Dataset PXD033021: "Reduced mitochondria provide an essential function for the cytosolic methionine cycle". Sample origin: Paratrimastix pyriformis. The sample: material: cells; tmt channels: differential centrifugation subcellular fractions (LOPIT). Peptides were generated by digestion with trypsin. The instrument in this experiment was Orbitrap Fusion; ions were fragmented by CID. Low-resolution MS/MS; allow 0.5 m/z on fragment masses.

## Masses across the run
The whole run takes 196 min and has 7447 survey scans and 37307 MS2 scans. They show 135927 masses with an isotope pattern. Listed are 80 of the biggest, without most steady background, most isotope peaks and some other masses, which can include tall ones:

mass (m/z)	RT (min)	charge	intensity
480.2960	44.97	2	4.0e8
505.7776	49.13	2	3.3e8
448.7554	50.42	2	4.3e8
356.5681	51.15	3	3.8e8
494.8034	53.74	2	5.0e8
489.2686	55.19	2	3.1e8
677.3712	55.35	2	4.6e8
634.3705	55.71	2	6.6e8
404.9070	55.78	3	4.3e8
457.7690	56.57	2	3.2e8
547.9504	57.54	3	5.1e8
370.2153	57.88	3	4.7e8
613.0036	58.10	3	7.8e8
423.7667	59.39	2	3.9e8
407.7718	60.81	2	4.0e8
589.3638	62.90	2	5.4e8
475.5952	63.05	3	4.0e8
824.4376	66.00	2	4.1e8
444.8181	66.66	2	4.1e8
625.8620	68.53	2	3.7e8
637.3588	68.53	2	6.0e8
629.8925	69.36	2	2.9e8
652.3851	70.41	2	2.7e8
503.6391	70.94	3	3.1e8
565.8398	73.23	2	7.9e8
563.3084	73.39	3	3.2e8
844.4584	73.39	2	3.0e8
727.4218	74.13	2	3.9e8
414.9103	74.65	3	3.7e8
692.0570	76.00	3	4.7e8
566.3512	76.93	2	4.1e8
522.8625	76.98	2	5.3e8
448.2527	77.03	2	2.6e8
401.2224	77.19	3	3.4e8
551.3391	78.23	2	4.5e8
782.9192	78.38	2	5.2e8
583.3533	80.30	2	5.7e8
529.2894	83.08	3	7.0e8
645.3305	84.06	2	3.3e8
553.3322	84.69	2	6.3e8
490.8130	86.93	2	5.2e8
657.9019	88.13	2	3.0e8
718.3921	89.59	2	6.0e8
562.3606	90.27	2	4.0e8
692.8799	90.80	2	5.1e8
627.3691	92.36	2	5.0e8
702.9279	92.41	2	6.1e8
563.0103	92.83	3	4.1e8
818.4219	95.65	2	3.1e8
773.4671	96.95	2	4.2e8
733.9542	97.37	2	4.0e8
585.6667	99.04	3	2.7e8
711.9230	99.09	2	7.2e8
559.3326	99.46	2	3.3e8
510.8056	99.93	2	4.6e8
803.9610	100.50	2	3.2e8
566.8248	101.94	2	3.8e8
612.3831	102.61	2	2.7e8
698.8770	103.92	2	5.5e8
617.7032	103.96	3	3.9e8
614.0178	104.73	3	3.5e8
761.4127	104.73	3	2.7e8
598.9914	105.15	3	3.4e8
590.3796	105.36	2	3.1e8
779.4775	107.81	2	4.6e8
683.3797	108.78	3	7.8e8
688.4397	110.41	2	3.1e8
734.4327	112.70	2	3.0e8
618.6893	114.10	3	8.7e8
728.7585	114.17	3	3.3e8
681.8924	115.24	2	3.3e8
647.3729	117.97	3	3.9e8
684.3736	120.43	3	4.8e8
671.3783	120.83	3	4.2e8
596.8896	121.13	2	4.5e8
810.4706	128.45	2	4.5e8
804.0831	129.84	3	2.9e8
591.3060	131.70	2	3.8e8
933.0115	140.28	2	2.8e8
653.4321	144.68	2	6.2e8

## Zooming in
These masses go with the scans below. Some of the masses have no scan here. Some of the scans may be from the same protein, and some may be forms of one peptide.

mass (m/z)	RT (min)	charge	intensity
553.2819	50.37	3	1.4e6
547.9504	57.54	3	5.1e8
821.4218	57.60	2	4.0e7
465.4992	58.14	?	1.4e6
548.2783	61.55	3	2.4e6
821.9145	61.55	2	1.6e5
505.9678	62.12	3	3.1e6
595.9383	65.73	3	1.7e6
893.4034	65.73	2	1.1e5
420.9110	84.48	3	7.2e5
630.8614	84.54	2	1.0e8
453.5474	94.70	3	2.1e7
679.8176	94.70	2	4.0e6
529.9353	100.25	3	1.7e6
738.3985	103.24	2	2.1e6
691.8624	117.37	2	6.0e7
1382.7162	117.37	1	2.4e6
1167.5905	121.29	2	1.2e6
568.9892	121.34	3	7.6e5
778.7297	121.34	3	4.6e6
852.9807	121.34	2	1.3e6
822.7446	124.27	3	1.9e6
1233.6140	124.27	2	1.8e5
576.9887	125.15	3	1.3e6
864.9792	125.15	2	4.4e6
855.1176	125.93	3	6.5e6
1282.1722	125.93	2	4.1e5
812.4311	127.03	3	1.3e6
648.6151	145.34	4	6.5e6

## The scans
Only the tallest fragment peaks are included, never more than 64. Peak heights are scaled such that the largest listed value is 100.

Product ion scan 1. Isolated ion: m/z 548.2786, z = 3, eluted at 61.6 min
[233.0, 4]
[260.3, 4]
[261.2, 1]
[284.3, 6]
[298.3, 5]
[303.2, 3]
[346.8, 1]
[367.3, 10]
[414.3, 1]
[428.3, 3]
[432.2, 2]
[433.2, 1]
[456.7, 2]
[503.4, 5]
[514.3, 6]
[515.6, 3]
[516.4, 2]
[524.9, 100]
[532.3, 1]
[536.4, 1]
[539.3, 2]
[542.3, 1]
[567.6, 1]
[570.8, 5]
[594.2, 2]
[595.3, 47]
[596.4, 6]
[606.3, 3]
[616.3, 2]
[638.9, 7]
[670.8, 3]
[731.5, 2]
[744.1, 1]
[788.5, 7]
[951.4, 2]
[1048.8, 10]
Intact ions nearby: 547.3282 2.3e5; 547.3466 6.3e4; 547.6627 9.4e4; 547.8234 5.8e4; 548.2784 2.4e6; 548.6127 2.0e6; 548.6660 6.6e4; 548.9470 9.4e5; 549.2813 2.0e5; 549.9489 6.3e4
Identified fragments: y2 (303.2), y4 (503.4), y5 (616.3), y6 (731.5), y7 (788.5), y8 (951.4), y9 (1048.8), y9(2+) (524.9), y11(2+) (638.9), b1 (367.3), b2(2+) (233.0), b3 (595.3), b3(2+) (298.3), b5(2+) (428.3), b7(2+) (514.3), b8(2+) (570.8), b9(2+) (606.3), b10(2+) (670.8), b3+i (596.4)
Proposed sequence: [+229.1629]-HPMPYGN[+0.9840]LAEQR 99%
Protein: Cobalamin synthesis protein P47K (PAPYR_6463, A0ABQ8UME8)

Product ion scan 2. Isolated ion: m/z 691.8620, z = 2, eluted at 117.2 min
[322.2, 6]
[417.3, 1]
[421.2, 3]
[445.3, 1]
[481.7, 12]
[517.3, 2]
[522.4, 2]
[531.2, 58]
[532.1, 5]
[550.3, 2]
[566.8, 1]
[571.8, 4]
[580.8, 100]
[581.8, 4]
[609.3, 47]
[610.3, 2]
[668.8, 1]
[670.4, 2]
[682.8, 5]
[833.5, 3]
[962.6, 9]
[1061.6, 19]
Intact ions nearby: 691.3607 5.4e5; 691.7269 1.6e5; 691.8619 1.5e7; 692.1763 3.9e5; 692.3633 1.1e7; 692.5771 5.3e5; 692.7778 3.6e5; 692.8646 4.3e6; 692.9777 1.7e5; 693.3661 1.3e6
Identified fragments: y3 (322.2), y4 (421.2), b2 (445.3), b4 (670.4), b5 (833.5), b6 (962.6), b7 (1061.6), a2 (417.3), precursor-18(2+) (682.8)
Proposed sequence: [+229.1629]-QSPQYEVVGF 90%
Protein: Cobalamin synthesis protein P47K (PAPYR_6463, A0ABQ8UME8)

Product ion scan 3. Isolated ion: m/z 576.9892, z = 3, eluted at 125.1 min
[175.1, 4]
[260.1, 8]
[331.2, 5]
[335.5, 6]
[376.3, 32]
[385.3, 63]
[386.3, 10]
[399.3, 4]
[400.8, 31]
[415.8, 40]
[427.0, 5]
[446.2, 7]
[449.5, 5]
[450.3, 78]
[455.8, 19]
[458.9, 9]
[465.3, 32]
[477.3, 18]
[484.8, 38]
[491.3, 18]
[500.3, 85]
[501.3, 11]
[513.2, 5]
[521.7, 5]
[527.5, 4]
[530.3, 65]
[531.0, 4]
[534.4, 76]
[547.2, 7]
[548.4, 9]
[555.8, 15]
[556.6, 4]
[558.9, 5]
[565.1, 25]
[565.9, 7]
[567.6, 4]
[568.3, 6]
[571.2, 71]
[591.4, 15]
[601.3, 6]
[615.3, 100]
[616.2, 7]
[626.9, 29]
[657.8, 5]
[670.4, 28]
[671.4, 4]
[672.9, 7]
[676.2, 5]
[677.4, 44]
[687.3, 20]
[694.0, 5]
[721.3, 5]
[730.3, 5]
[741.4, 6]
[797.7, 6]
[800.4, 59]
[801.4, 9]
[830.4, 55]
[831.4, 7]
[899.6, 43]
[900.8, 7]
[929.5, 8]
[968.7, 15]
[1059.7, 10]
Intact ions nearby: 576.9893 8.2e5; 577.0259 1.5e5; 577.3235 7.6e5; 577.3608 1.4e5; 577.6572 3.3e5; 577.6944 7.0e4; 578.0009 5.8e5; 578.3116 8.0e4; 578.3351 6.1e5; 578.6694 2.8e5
Identified fragments: y1 (175.1), y3 (385.3), y4 (500.3), y6 (670.4), y7 (830.4), y7(2+) (415.8), y8 (929.5), y8(2+) (465.3), b4 (687.3), b5 (800.4), b6 (899.6), b6(2+) (450.3), b7 (1059.7), b7(2+) (530.3), b9(2+) (615.3), b10(2+) (672.9), b11(2+) (721.3), y11-18(2+) (626.9), y3+i (386.3), y4+i (501.3), y6+i (671.4), b5+i (801.4), y7+i (831.4), b6+i (900.8)
Proposed sequence: [+229.1629]-QTDLLVC[+57.0215]VADPLR 99%
Protein: Cobalamin synthesis protein P47K (PAPYR_6463, A0ABQ8UME8)

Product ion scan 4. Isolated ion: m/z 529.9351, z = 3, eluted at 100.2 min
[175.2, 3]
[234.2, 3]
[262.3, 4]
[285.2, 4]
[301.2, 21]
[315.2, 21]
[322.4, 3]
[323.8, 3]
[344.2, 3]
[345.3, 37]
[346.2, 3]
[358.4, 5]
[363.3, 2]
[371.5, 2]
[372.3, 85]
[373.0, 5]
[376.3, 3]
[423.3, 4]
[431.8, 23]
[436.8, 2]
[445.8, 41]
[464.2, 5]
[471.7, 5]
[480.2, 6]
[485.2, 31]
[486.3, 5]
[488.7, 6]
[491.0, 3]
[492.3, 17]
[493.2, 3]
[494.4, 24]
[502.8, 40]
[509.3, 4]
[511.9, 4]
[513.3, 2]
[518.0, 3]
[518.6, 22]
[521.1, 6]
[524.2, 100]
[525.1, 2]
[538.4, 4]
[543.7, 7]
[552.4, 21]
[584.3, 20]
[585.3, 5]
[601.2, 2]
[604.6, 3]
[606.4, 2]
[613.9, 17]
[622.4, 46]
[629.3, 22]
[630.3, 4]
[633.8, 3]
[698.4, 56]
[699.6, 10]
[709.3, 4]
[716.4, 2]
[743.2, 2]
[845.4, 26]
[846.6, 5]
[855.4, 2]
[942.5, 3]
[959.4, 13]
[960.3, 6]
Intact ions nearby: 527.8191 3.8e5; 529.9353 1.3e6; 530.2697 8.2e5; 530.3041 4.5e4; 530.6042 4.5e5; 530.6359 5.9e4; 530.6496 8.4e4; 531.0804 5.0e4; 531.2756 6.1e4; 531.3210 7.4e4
Identified fragments: y1 (175.2), y3 (485.2), y4 (584.3), y5 (698.4), y6 (845.4), y6(2+) (423.3), y7 (959.4), y7(2+) (480.2), y9(2+) (622.4), b1 (345.3), b2 (492.3), b3 (629.3), b3(2+) (315.2), b4 (743.2), b4(2+) (372.3), b5(2+) (445.8), b6(2+) (502.8), b7(2+) (552.4), b8(2+) (633.8), y7-17 (942.5), precursor-18(3+) (524.2), y3+i (486.3), b2+i (493.2), y4+i (585.3), b3+i (630.3), y6+i (846.6), y7+i (960.3)
Proposed sequence: [+229.1629]-DFHNFNVYFR 99%
Protein: Cobalamin synthesis protein P47K (PAPYR_6463, A0ABQ8UME8)

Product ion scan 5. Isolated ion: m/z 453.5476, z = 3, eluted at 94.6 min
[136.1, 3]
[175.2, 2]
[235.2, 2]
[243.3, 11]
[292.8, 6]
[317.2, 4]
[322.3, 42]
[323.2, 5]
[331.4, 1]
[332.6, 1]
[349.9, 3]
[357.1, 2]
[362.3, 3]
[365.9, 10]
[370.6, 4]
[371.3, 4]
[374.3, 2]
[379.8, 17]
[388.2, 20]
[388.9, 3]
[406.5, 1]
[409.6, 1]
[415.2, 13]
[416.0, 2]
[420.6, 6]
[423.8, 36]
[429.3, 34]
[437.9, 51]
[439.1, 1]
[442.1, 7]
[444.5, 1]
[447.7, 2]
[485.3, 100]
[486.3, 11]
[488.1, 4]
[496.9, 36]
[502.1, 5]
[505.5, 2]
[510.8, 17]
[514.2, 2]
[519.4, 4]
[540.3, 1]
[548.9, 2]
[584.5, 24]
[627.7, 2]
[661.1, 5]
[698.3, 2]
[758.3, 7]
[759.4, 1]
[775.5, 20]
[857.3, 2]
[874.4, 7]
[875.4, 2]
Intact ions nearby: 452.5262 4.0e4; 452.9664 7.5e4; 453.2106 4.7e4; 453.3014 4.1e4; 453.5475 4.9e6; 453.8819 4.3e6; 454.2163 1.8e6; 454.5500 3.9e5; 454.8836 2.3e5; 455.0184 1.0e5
Against scan 4, the neutral mass is about 229.16 Da lighter. Recurring here: that scan's y1, y3, y4 and y5. Shifted by that mass, divided by the ion's charge: that scan's b6(2+) to 388.2, b7(2+) to 437.9, b8(2+) to 519.4.
Identified fragments: y1 (175.2), y2 (322.3), y3 (485.3), y3(2+) (243.3), y4 (584.5), y4(2+) (292.8), y5 (698.3), y5(2+) (349.9), b6 (775.5), b6(2+) (388.2), b7 (874.4), b7(2+) (437.9), b8(2+) (519.4), y9(3+) or y6-17(2+) (415.2), immonium Y (136.1), y3+i (486.3), b7+i (875.4)
Proposed sequence: DFHNFNVYFR 99%
Protein: Cobalamin synthesis protein P47K (PAPYR_6463, A0ABQ8UME8)

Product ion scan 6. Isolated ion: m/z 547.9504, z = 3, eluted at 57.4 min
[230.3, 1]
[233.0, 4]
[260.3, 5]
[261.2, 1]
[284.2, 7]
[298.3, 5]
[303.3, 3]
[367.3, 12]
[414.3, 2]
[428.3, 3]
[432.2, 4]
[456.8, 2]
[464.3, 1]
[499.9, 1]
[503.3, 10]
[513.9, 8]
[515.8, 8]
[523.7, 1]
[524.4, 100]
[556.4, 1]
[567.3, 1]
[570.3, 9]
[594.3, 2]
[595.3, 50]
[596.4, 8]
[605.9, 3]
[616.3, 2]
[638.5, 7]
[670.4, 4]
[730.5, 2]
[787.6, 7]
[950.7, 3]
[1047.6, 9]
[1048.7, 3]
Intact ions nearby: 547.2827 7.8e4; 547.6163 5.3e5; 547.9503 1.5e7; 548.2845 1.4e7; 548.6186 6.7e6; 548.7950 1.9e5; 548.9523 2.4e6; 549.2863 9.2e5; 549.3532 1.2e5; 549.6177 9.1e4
Relative to scan 1, the neutral mass is about 0.98 Da lighter. Shared peaks include that scan's b5(2+), b7(2+), b9(2+), b10(2+), y2, y4, y5 and y11(2+).
Identified fragments: y2 (303.3), y3 (432.2), y4 (503.3), y5 (616.3), y6 (730.5), y7 (787.6), y8 (950.7), y9 (1047.6), y9(2+) (524.4), y11(2+) (638.5), b1 (367.3), b2 (464.3), b3 (595.3), b3(2+) (298.3), b5(2+) (428.3), b6(2+) (456.8), b7(2+) (513.9), b8(2+) (570.3), b9(2+) (605.9), b10(2+) (670.4), b3+i (596.4), y9+i (1048.7)
Proposed sequence: [+229.1629]-HPMPYGNLAEQR 99%
Protein: Cobalamin synthesis protein P47K (PAPYR_6463, A0ABQ8UME8)

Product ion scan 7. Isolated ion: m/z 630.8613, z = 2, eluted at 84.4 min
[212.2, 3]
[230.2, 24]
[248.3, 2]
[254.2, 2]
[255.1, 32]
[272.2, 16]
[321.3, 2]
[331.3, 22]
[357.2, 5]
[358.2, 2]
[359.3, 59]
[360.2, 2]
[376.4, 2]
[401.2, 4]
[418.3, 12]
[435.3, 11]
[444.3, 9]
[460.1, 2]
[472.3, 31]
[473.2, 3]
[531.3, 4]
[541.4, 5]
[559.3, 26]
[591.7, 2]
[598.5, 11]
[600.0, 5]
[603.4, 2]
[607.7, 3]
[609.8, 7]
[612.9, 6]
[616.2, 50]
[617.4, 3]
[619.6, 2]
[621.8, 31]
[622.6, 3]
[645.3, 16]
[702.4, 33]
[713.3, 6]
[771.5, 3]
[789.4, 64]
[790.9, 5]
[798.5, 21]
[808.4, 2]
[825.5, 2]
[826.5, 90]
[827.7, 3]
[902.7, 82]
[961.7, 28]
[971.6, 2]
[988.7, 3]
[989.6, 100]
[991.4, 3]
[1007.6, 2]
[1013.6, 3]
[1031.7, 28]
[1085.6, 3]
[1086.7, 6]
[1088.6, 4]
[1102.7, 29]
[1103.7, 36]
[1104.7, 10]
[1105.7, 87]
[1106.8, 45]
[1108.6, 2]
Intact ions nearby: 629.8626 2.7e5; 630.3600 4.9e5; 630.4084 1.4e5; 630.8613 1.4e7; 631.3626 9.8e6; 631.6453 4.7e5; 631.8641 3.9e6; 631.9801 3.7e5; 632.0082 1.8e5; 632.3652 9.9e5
Identified fragments: y2 (272.2), y3 (435.3), y5 (645.3), y6 (702.4), y7 (789.4), y8 (902.7), b1 (359.3), b2 (472.3), b3 (559.3), b5 (713.3), b6 (826.5), b7 (989.6), b8 (1086.7), y2-18 (254.2), y2-17 (255.1), y3-17 (418.3), y7-18 (771.5), b3-18 (541.4), b6-18 (808.4), b7-18 (971.6), a1 (331.3), a2 (444.3), a6 (798.5), precursor-18(2+) (621.8), b1+i (360.2), b2+i (473.2)
Proposed sequence: [+229.1629]-ELSGPLYPR 99%
Protein: Cobalamin synthesis protein P47K (PAPYR_6463, A0ABQ8UME8)

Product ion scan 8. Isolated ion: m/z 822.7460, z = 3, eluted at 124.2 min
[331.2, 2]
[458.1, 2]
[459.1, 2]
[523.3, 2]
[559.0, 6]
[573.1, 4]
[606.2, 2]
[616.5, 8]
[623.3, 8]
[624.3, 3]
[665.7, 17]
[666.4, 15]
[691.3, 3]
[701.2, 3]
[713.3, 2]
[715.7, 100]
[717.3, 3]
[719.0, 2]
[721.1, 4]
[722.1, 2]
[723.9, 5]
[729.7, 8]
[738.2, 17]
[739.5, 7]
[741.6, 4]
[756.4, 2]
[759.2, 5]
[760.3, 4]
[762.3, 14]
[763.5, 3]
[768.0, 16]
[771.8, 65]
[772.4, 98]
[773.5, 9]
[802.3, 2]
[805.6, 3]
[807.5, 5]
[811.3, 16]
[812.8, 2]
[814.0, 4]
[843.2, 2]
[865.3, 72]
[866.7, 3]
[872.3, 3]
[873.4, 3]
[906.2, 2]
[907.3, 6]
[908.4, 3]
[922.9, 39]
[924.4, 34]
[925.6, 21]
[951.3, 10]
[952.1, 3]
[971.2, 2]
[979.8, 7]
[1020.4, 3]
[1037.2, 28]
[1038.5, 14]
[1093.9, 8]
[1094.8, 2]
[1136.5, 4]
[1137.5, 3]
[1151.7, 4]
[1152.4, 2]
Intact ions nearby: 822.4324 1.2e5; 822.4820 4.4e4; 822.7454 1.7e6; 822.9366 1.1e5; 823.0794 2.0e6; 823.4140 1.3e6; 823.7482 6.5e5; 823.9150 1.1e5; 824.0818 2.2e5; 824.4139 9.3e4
Identified fragments: y6 (623.3), y7 (738.2), y8 (924.4), y10 (1136.5), b5(2+) (523.3), b7(2+) (616.5), b8(2+) (665.7), b9(2+) (715.7), b10(2+) (772.4), b11(2+) (865.3), b12(2+) (922.9), b13(2+) (951.3), y6-17 (606.2), y8-17 (907.3), y9-17 (1020.4), y6+i (624.3), y8-17+i (908.4), y10+i (1137.5)
Proposed sequence: [+229.1629]-EAEK[+229.1629]EADVVIWDGGNNDF 99%
Protein: Cobalamin synthesis protein P47K (PAPYR_6463, A0ABQ8UME8)

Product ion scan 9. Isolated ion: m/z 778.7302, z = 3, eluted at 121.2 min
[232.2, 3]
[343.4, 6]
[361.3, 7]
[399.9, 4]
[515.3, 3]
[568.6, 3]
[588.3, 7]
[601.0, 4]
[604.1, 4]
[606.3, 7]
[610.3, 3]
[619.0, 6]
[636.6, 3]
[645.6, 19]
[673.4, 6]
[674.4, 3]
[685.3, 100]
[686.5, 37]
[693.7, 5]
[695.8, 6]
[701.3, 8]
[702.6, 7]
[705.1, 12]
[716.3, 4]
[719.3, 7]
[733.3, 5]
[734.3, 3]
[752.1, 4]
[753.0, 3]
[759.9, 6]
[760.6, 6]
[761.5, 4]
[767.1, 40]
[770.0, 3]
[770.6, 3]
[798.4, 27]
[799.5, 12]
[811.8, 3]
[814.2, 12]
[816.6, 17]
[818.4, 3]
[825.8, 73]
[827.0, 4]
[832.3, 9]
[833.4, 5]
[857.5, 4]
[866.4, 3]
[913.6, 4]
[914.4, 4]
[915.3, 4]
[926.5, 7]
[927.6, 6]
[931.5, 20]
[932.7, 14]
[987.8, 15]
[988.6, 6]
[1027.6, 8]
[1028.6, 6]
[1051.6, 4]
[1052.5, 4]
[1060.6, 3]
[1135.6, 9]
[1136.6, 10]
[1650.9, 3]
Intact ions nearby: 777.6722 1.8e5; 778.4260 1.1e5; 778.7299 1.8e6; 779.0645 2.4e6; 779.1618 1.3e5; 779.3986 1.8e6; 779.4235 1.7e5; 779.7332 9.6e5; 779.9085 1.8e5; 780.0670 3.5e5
Identified fragments: y2 (232.2), y3 (361.3), y5 (588.3), y6 (685.3), y7 (798.4), y7(2+) (399.9), y8 (926.5), y9 (1027.6), y13(2+) (702.6), y14(2+) (752.1), b6 (733.3), b7 (832.3), b8 (931.5), b10 (1135.6), b11(2+) (619.0), b13(2+) (705.1), b15(2+) (825.8), b18(2+) (987.8), b6-17 (716.3), b7-18 (814.2), b12-18(2+) (645.6), b14-18(2+) (759.9), b15-18(2+) (816.6), y6+i (686.5), b6+i (734.3), y7+i (799.5), b7+i (833.4), y9+i (1028.6)
Proposed sequence: QSPQYEVVGFTATQIPNIEGR 99%
Protein: Cobalamin synthesis protein P47K (PAPYR_6463, A0ABQ8UME8)

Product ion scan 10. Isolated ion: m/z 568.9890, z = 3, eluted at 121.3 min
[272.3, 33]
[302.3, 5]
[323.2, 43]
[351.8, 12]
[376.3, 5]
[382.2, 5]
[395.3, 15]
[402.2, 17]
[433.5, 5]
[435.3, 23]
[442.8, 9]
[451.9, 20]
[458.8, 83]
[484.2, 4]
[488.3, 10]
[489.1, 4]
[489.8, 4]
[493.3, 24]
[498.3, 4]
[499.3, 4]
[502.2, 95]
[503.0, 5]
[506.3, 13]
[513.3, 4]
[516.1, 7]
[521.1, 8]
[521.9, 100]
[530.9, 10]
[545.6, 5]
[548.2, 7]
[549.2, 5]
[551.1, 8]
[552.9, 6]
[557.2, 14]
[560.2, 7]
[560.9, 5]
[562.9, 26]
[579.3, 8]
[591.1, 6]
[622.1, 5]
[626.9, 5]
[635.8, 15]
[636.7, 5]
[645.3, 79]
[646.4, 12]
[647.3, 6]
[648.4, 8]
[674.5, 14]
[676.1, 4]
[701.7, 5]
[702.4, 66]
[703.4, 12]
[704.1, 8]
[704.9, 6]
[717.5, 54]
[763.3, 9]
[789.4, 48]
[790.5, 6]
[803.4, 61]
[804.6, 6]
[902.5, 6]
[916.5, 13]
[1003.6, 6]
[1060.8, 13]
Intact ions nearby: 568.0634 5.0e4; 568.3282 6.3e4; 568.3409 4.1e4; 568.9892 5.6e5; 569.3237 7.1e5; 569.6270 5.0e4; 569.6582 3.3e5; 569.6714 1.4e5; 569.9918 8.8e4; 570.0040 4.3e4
Against scan 7, the neutral mass is about 444.24 Da heavier. Shared peaks include that scan's y2, y3, y5, y6, y7 and y8. Shifted by that mass: scan 7's b1 to 803.4 (b5 here), b2 to 916.5 (b6 here), b3 to 1003.6 (b7 here).
Identified fragments: y2 (272.3), y3 (435.3), y4 (548.2), y5 (645.3), y5(2+) (323.2), y6 (702.4), y6(2+) (351.8), y7 (789.4), y7(2+) (395.3), y8 (902.5), y8(2+) (451.9), b2 (506.3), b4 (674.5), b5 (803.4), b5(2+) (402.2), b6 (916.5), b6(2+) (458.8), b7 (1003.6), b7(2+) (502.2), b8(2+) (530.9), b9(2+) (579.3), b10(2+) (635.8), b11(2+) (717.5), y8-18(2+) (442.8), b2-18 (488.3), b7-18(2+) (493.3), b8-18(2+) (521.9), b10-18(2+) (626.9), precursor-18(3+) (562.9), b2-18+i (489.1), y5+i (646.4), y6+i (703.4), y7+i (790.5), b5+i (804.6)
Proposed sequence: [+229.1629]-LYPAELSGPLYPR 99%
Protein: Cobalamin synthesis protein P47K (PAPYR_6463, A0ABQ8UME8)

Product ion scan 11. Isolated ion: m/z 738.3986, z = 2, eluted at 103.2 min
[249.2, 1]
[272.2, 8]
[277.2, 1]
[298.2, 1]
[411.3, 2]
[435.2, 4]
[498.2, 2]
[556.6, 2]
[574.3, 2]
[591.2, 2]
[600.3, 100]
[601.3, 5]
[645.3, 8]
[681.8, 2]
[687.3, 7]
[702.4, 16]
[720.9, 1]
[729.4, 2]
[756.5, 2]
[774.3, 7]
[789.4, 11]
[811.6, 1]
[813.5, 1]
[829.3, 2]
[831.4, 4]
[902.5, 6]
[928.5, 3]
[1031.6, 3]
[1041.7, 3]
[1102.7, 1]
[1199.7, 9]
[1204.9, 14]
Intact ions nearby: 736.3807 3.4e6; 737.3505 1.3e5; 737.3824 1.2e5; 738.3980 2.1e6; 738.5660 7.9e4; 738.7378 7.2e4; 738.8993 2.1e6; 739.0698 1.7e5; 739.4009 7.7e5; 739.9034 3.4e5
Compared with scan 10, the neutral mass is about 229.16 Da lighter. Recurring here: scan 10's y2, y3, y5, y6, y7 and y8. Moved by the same mass: scan 10's b5 to 574.3, b6 to 687.3, b7 to 774.3.
Identified fragments: y2 (272.2), y3 (435.2), y5 (645.3), y6 (702.4), y7 (789.4), y8 (902.5), y9 (1031.6), y11 (1199.7), y11(2+) (600.3), b5 (574.3), b6 (687.3), b7 (774.3), b8 (831.4), b9 (928.5), b10 (1041.7), y11-18(2+) (591.2)
Proposed sequence: LYPAELSGPLYPR 99%
Protein: Cobalamin synthesis protein P47K (PAPYR_6463, A0ABQ8UME8)

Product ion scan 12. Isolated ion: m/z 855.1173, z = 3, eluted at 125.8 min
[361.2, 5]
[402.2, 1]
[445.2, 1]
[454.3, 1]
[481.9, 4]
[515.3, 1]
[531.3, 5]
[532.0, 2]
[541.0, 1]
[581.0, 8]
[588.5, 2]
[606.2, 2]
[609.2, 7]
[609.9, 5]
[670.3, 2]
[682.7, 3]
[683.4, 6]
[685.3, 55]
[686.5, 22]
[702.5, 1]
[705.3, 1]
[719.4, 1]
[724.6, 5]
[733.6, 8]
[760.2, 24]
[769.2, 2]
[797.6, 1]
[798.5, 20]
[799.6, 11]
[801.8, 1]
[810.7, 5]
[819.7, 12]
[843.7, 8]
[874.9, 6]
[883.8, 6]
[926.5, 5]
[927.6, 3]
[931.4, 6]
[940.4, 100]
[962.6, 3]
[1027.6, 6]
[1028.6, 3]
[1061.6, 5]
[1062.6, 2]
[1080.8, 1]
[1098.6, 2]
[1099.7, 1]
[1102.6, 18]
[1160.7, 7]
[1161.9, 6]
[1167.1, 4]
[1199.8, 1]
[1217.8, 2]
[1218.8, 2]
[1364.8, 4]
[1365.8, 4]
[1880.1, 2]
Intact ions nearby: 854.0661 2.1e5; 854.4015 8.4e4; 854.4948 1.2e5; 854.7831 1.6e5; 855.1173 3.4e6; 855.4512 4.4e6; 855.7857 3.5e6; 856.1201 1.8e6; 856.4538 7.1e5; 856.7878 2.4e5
Compared with scan 9, this peptide measures about 229.16 Da heavier. The peaks in common include scan 9's y3, y6, y7, y8 and y9. Moved by the same mass, divided by the ion's charge: scan 9's b6 to 962.6, b7 to 1061.6, b8 to 1160.7, b10 to 1364.8, b11(2+) to 733.6.
Identified fragments: y3 (361.2), y6 (685.3), y7 (798.5), y8 (926.5), y9 (1027.6), y10 (1098.6), b4 (670.3), b6 (962.6), b6(2+) (481.9), b7 (1061.6), b7(2+) (531.3), b8 (1160.7), b8(2+) (581.0), b10 (1364.8), b11(2+) (733.6), b13(2+) (819.7), b15(2+) (940.4), b19(2+) (1167.1), b11-18(2+) (724.6), b12-18(2+) (760.2), y6+i (686.5), y7+i (799.6), y8+i (927.6), y9+i (1028.6), b7+i (1062.6), y10+i (1099.7), b8+i (1161.9), b10+i (1365.8)
Proposed sequence: [+229.1629]-QSPQYEVVGFTATQIPNIEGR 99%
Protein: Cobalamin synthesis protein P47K (PAPYR_6463, A0ABQ8UME8)

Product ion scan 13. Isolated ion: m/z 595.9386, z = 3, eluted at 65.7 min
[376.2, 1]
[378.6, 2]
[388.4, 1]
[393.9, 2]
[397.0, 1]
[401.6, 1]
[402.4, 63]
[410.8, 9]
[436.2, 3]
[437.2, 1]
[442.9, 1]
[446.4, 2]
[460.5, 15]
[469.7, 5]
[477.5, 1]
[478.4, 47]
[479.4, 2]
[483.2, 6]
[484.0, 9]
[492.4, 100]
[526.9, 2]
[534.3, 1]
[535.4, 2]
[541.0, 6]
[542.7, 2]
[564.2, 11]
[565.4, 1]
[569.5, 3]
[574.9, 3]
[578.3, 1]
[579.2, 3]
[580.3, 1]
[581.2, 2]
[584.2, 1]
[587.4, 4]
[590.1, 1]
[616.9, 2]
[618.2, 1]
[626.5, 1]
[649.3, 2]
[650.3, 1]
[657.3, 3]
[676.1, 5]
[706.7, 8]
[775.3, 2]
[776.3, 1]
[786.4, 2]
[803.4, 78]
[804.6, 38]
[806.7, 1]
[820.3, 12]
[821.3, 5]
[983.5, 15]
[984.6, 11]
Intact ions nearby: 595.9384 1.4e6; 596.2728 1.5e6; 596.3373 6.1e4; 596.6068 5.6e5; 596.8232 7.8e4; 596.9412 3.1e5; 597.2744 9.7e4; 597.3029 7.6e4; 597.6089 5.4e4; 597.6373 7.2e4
Identified fragments: y3 (436.2), y4 (535.4), y5 (649.3), y7 (803.4), y7(2+) (402.4), y8(2+) (484.0), b6 (657.3), b7 (820.3), b7(2+) (410.8), b8 (983.5), b8(2+) (492.4), b9(2+) (541.0), b10(2+) (569.5), b12(2+) (676.1), y7-17 (786.4), y3+i (437.2), y5+i (650.3), y7+i (804.6), b8+i (984.6)
Proposed sequence: SGHEVM[+15.9949]YYPGNVNFR 98%
Protein: Cobalamin synthesis protein P47K (PAPYR_6463, A0ABQ8UME8)

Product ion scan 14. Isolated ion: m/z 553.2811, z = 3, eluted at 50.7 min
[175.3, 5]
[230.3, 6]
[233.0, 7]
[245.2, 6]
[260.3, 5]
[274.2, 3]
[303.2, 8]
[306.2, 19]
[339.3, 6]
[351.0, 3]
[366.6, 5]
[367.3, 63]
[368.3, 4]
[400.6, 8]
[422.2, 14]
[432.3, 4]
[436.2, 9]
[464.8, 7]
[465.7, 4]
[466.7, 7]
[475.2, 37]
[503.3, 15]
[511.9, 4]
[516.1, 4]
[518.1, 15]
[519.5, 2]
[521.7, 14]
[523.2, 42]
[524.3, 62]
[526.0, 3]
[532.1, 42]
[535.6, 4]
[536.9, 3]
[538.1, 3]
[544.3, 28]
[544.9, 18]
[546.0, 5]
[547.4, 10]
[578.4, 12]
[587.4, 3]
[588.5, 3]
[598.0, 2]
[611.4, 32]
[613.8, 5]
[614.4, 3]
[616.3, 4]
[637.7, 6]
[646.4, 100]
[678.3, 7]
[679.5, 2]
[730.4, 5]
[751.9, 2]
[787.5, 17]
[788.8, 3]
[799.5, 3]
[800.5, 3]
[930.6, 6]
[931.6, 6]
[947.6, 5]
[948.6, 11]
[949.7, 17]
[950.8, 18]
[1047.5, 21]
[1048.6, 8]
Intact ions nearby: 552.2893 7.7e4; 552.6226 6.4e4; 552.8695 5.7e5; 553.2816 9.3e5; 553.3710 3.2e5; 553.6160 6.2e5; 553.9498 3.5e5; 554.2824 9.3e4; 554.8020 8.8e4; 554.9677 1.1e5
Against scan 6, the neutral mass is about 15.99 Da heavier. Recurring here: scan 6's y2, y3, y4, y5, y6, y7, y9 and y9(2+). Shifted by that mass, divided by the ion's charge: that scan's b3 to 611.4, b3(2+) to 306.2, b6(2+) to 464.8, b7(2+) to 521.7, b8(2+) to 578.4.
Identified fragments: y1 (175.3), y2 (303.2), y3 (432.3), y4 (503.3), y5 (616.3), y6 (730.4), y7 (787.5), y9 (1047.5), y9(2+) (524.3), y10(2+) (598.0), y11(2+) (646.4), b1 (367.3), b3 (611.4), b3(2+) (306.2), b6(2+) (464.8), b7(2+) (521.7), b8(2+) (578.4), b9(2+) (613.8), a1 (339.3), precursor-18(3+) (547.4), b1+i (368.3), y9+i (1048.6)
Proposed sequence: [+229.1629]-HPM[+15.9949]PYGNLAEQR 99%
Protein: Cobalamin synthesis protein P47K (PAPYR_6463, A0ABQ8UME8)

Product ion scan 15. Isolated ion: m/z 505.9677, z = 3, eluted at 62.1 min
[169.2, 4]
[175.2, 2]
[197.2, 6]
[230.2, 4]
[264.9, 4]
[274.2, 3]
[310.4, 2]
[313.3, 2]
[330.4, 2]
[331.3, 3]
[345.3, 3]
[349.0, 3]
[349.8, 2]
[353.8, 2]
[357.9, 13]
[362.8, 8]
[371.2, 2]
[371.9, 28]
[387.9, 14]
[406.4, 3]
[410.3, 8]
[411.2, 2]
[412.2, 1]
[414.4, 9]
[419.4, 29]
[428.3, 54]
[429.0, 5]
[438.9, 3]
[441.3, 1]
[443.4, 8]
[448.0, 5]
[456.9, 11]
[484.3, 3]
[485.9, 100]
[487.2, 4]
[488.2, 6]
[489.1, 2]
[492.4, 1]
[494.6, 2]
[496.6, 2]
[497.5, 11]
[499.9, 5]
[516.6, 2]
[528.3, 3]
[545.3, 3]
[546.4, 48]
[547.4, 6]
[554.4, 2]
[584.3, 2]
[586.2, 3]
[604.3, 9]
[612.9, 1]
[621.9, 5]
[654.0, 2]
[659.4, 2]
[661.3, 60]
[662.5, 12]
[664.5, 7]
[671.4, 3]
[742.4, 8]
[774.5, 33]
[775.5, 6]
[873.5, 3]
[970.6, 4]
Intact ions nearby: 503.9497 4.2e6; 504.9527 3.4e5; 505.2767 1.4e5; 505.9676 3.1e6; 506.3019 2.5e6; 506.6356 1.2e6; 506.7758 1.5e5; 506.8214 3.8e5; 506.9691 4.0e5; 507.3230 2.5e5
Identified fragments: y1 (175.2), y2 (274.2), y3 (345.3), y5 (604.3), y6 (661.3), y6(2+) (331.3), y7 (774.5), y7(2+) (387.9), y8 (873.5), y9 (970.6), y9(2+) (485.9), y10(2+) (664.5), b3 (546.4), b5 (742.4), b5(2+) (371.9), b6(2+) (428.3), b7(2+) (456.9), b10(2+) (621.9), b11(2+) (671.4), y4-18 (487.2), y4-17 (488.2), b3-18 (528.3), b5-18(2+) (362.8), b6-18(2+) (419.4), b8-18(2+) (497.5), y4-17+i (489.1), b3+i (547.4), y7+i (775.5)
Proposed sequence: STK[+229.1629]PVIGVC[+57.0215]AVR 99%
Protein: Cobalamin synthesis protein P47K (PAPYR_6463, A0ABQ8UME8)

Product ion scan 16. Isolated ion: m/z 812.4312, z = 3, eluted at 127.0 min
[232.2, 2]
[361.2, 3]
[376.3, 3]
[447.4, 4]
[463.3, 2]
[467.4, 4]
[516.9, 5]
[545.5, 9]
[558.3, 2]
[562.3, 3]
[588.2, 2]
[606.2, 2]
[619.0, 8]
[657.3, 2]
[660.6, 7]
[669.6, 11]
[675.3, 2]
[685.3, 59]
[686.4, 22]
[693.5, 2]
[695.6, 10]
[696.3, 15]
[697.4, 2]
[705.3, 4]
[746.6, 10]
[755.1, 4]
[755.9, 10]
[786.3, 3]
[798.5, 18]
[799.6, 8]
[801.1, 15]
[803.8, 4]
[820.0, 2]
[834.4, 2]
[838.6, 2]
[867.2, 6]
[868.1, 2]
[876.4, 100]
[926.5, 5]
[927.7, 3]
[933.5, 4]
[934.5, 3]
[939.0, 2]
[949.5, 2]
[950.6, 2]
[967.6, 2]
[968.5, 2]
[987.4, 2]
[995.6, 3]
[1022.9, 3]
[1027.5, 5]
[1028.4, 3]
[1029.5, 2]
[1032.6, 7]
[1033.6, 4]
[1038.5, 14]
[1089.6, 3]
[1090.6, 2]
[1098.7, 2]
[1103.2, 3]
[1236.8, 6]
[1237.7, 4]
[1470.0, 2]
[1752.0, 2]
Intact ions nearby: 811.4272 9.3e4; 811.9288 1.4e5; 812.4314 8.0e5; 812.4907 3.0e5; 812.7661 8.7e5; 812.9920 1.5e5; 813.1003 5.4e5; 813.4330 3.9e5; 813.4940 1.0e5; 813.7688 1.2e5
Compared with scan 9, this peptide measures about 101.10 Da heavier. Recurring here: that scan's y2, y3, y5, y6, y7, y8 and y9. Moved by the same mass, divided by the ion's charge: scan 9's b6 to 834.4 (b5 here), b7 to 933.5 (b6 here), b8 to 1032.6 (b7 here), b11(2+) to 669.6 (b10(2+) here), b15(2+) to 876.4 (b14(2+) here).
Identified fragments: y2 (232.2), y3 (361.2), y5 (588.2), y6 (685.3), y7 (798.5), y8 (926.5), y9 (1027.5), y10 (1098.7), b4 (705.3), b5 (834.4), b6 (933.5), b7 (1032.6), b8 (1089.6), b8(2+) (545.5), b10(2+) (669.6), b14(2+) (876.4), b17(2+) (1038.5), b10-18(2+) (660.6), b11-18(2+) (695.6), b12-18(2+) (746.6), b14-18(2+) (867.2), y6+i (686.4), y7+i (799.6), y8+i (927.7), b6+i (934.5), y9+i (1028.4), b7+i (1033.6), b8+i (1090.6)
Proposed sequence: [+229.1629]-SPQYEVVGFTATQIPNIEGR 99%
Protein: Cobalamin synthesis protein P47K (PAPYR_6463, A0ABQ8UME8)

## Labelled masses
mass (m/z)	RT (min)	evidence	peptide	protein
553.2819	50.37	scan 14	[+229.1629]-HPM[+15.9949]PYGNLAEQR	Cobalamin synthesis protein P47K (A0ABQ8UME8)
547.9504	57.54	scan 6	[+229.1629]-HPMPYGNLAEQR	Cobalamin synthesis protein P47K (A0ABQ8UME8)
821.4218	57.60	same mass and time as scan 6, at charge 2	[+229.1629]-HPMPYGNLAEQR	Cobalamin synthesis protein P47K (A0ABQ8UME8)
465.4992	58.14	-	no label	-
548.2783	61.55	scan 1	[+229.1629]-HPMPYGN[+0.9840]LAEQR	Cobalamin synthesis protein P47K (A0ABQ8UME8)
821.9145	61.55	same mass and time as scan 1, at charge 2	[+229.1629]-HPMPYGN[+0.9840]LAEQR	Cobalamin synthesis protein P47K (A0ABQ8UME8)
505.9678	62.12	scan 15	STK[+229.1629]PVIGVC[+57.0215]AVR	Cobalamin synthesis protein P47K (A0ABQ8UME8)
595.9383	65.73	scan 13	SGHEVM[+15.9949]YYPGNVNFR	Cobalamin synthesis protein P47K (A0ABQ8UME8)
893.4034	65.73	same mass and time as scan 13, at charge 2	SGHEVM[+15.9949]YYPGNVNFR	Cobalamin synthesis protein P47K (A0ABQ8UME8)
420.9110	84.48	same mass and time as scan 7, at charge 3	[+229.1629]-ELSGPLYPR	Cobalamin synthesis protein P47K (A0ABQ8UME8)
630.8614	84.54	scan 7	[+229.1629]-ELSGPLYPR	Cobalamin synthesis protein P47K (A0ABQ8UME8)
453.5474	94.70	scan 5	DFHNFNVYFR	Cobalamin synthesis protein P47K (A0ABQ8UME8)
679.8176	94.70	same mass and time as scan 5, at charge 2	DFHNFNVYFR	Cobalamin synthesis protein P47K (A0ABQ8UME8)
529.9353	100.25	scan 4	[+229.1629]-DFHNFNVYFR	Cobalamin synthesis protein P47K (A0ABQ8UME8)
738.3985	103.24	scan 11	LYPAELSGPLYPR	Cobalamin synthesis protein P47K (A0ABQ8UME8)
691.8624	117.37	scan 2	[+229.1629]-QSPQYEVVGF	Cobalamin synthesis protein P47K (A0ABQ8UME8)
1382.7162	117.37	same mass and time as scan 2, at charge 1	[+229.1629]-QSPQYEVVGF	Cobalamin synthesis protein P47K (A0ABQ8UME8)
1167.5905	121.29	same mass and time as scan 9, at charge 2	QSPQYEVVGFTATQIPNIEGR	Cobalamin synthesis protein P47K (A0ABQ8UME8)
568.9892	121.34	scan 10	[+229.1629]-LYPAELSGPLYPR	Cobalamin synthesis protein P47K (A0ABQ8UME8)
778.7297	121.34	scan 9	QSPQYEVVGFTATQIPNIEGR	Cobalamin synthesis protein P47K (A0ABQ8UME8)
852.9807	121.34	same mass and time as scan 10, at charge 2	[+229.1629]-LYPAELSGPLYPR	Cobalamin synthesis protein P47K (A0ABQ8UME8)
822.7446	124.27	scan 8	[+229.1629]-EAEK[+229.1629]EADVVIWDGGNNDF	Cobalamin synthesis protein P47K (A0ABQ8UME8)
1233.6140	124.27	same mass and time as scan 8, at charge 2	[+229.1629]-EAEK[+229.1629]EADVVIWDGGNNDF	Cobalamin synthesis protein P47K (A0ABQ8UME8)
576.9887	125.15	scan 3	[+229.1629]-QTDLLVC[+57.0215]VADPLR	Cobalamin synthesis protein P47K (A0ABQ8UME8)
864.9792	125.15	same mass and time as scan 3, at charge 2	[+229.1629]-QTDLLVC[+57.0215]VADPLR	Cobalamin synthesis protein P47K (A0ABQ8UME8)
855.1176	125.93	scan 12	[+229.1629]-QSPQYEVVGFTATQIPNIEGR	Cobalamin synthesis protein P47K (A0ABQ8UME8)
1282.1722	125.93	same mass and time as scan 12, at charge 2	[+229.1629]-QSPQYEVVGFTATQIPNIEGR	Cobalamin synthesis protein P47K (A0ABQ8UME8)
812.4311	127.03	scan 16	[+229.1629]-SPQYEVVGFTATQIPNIEGR	Cobalamin synthesis protein P47K (A0ABQ8UME8)
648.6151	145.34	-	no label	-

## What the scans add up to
- Scans 1, 2, 3, 4, 5, 6, 7, 8, 9, 10, 11, 12, 13, 14, 15 and 16: 11 peptides of Cobalamin synthesis protein P47K (PAPYR_6463, A0ABQ8UME8). These scans cover residues 576-619, 679-690, 718-729, 774-791 and 795-822 of its 1007 residues.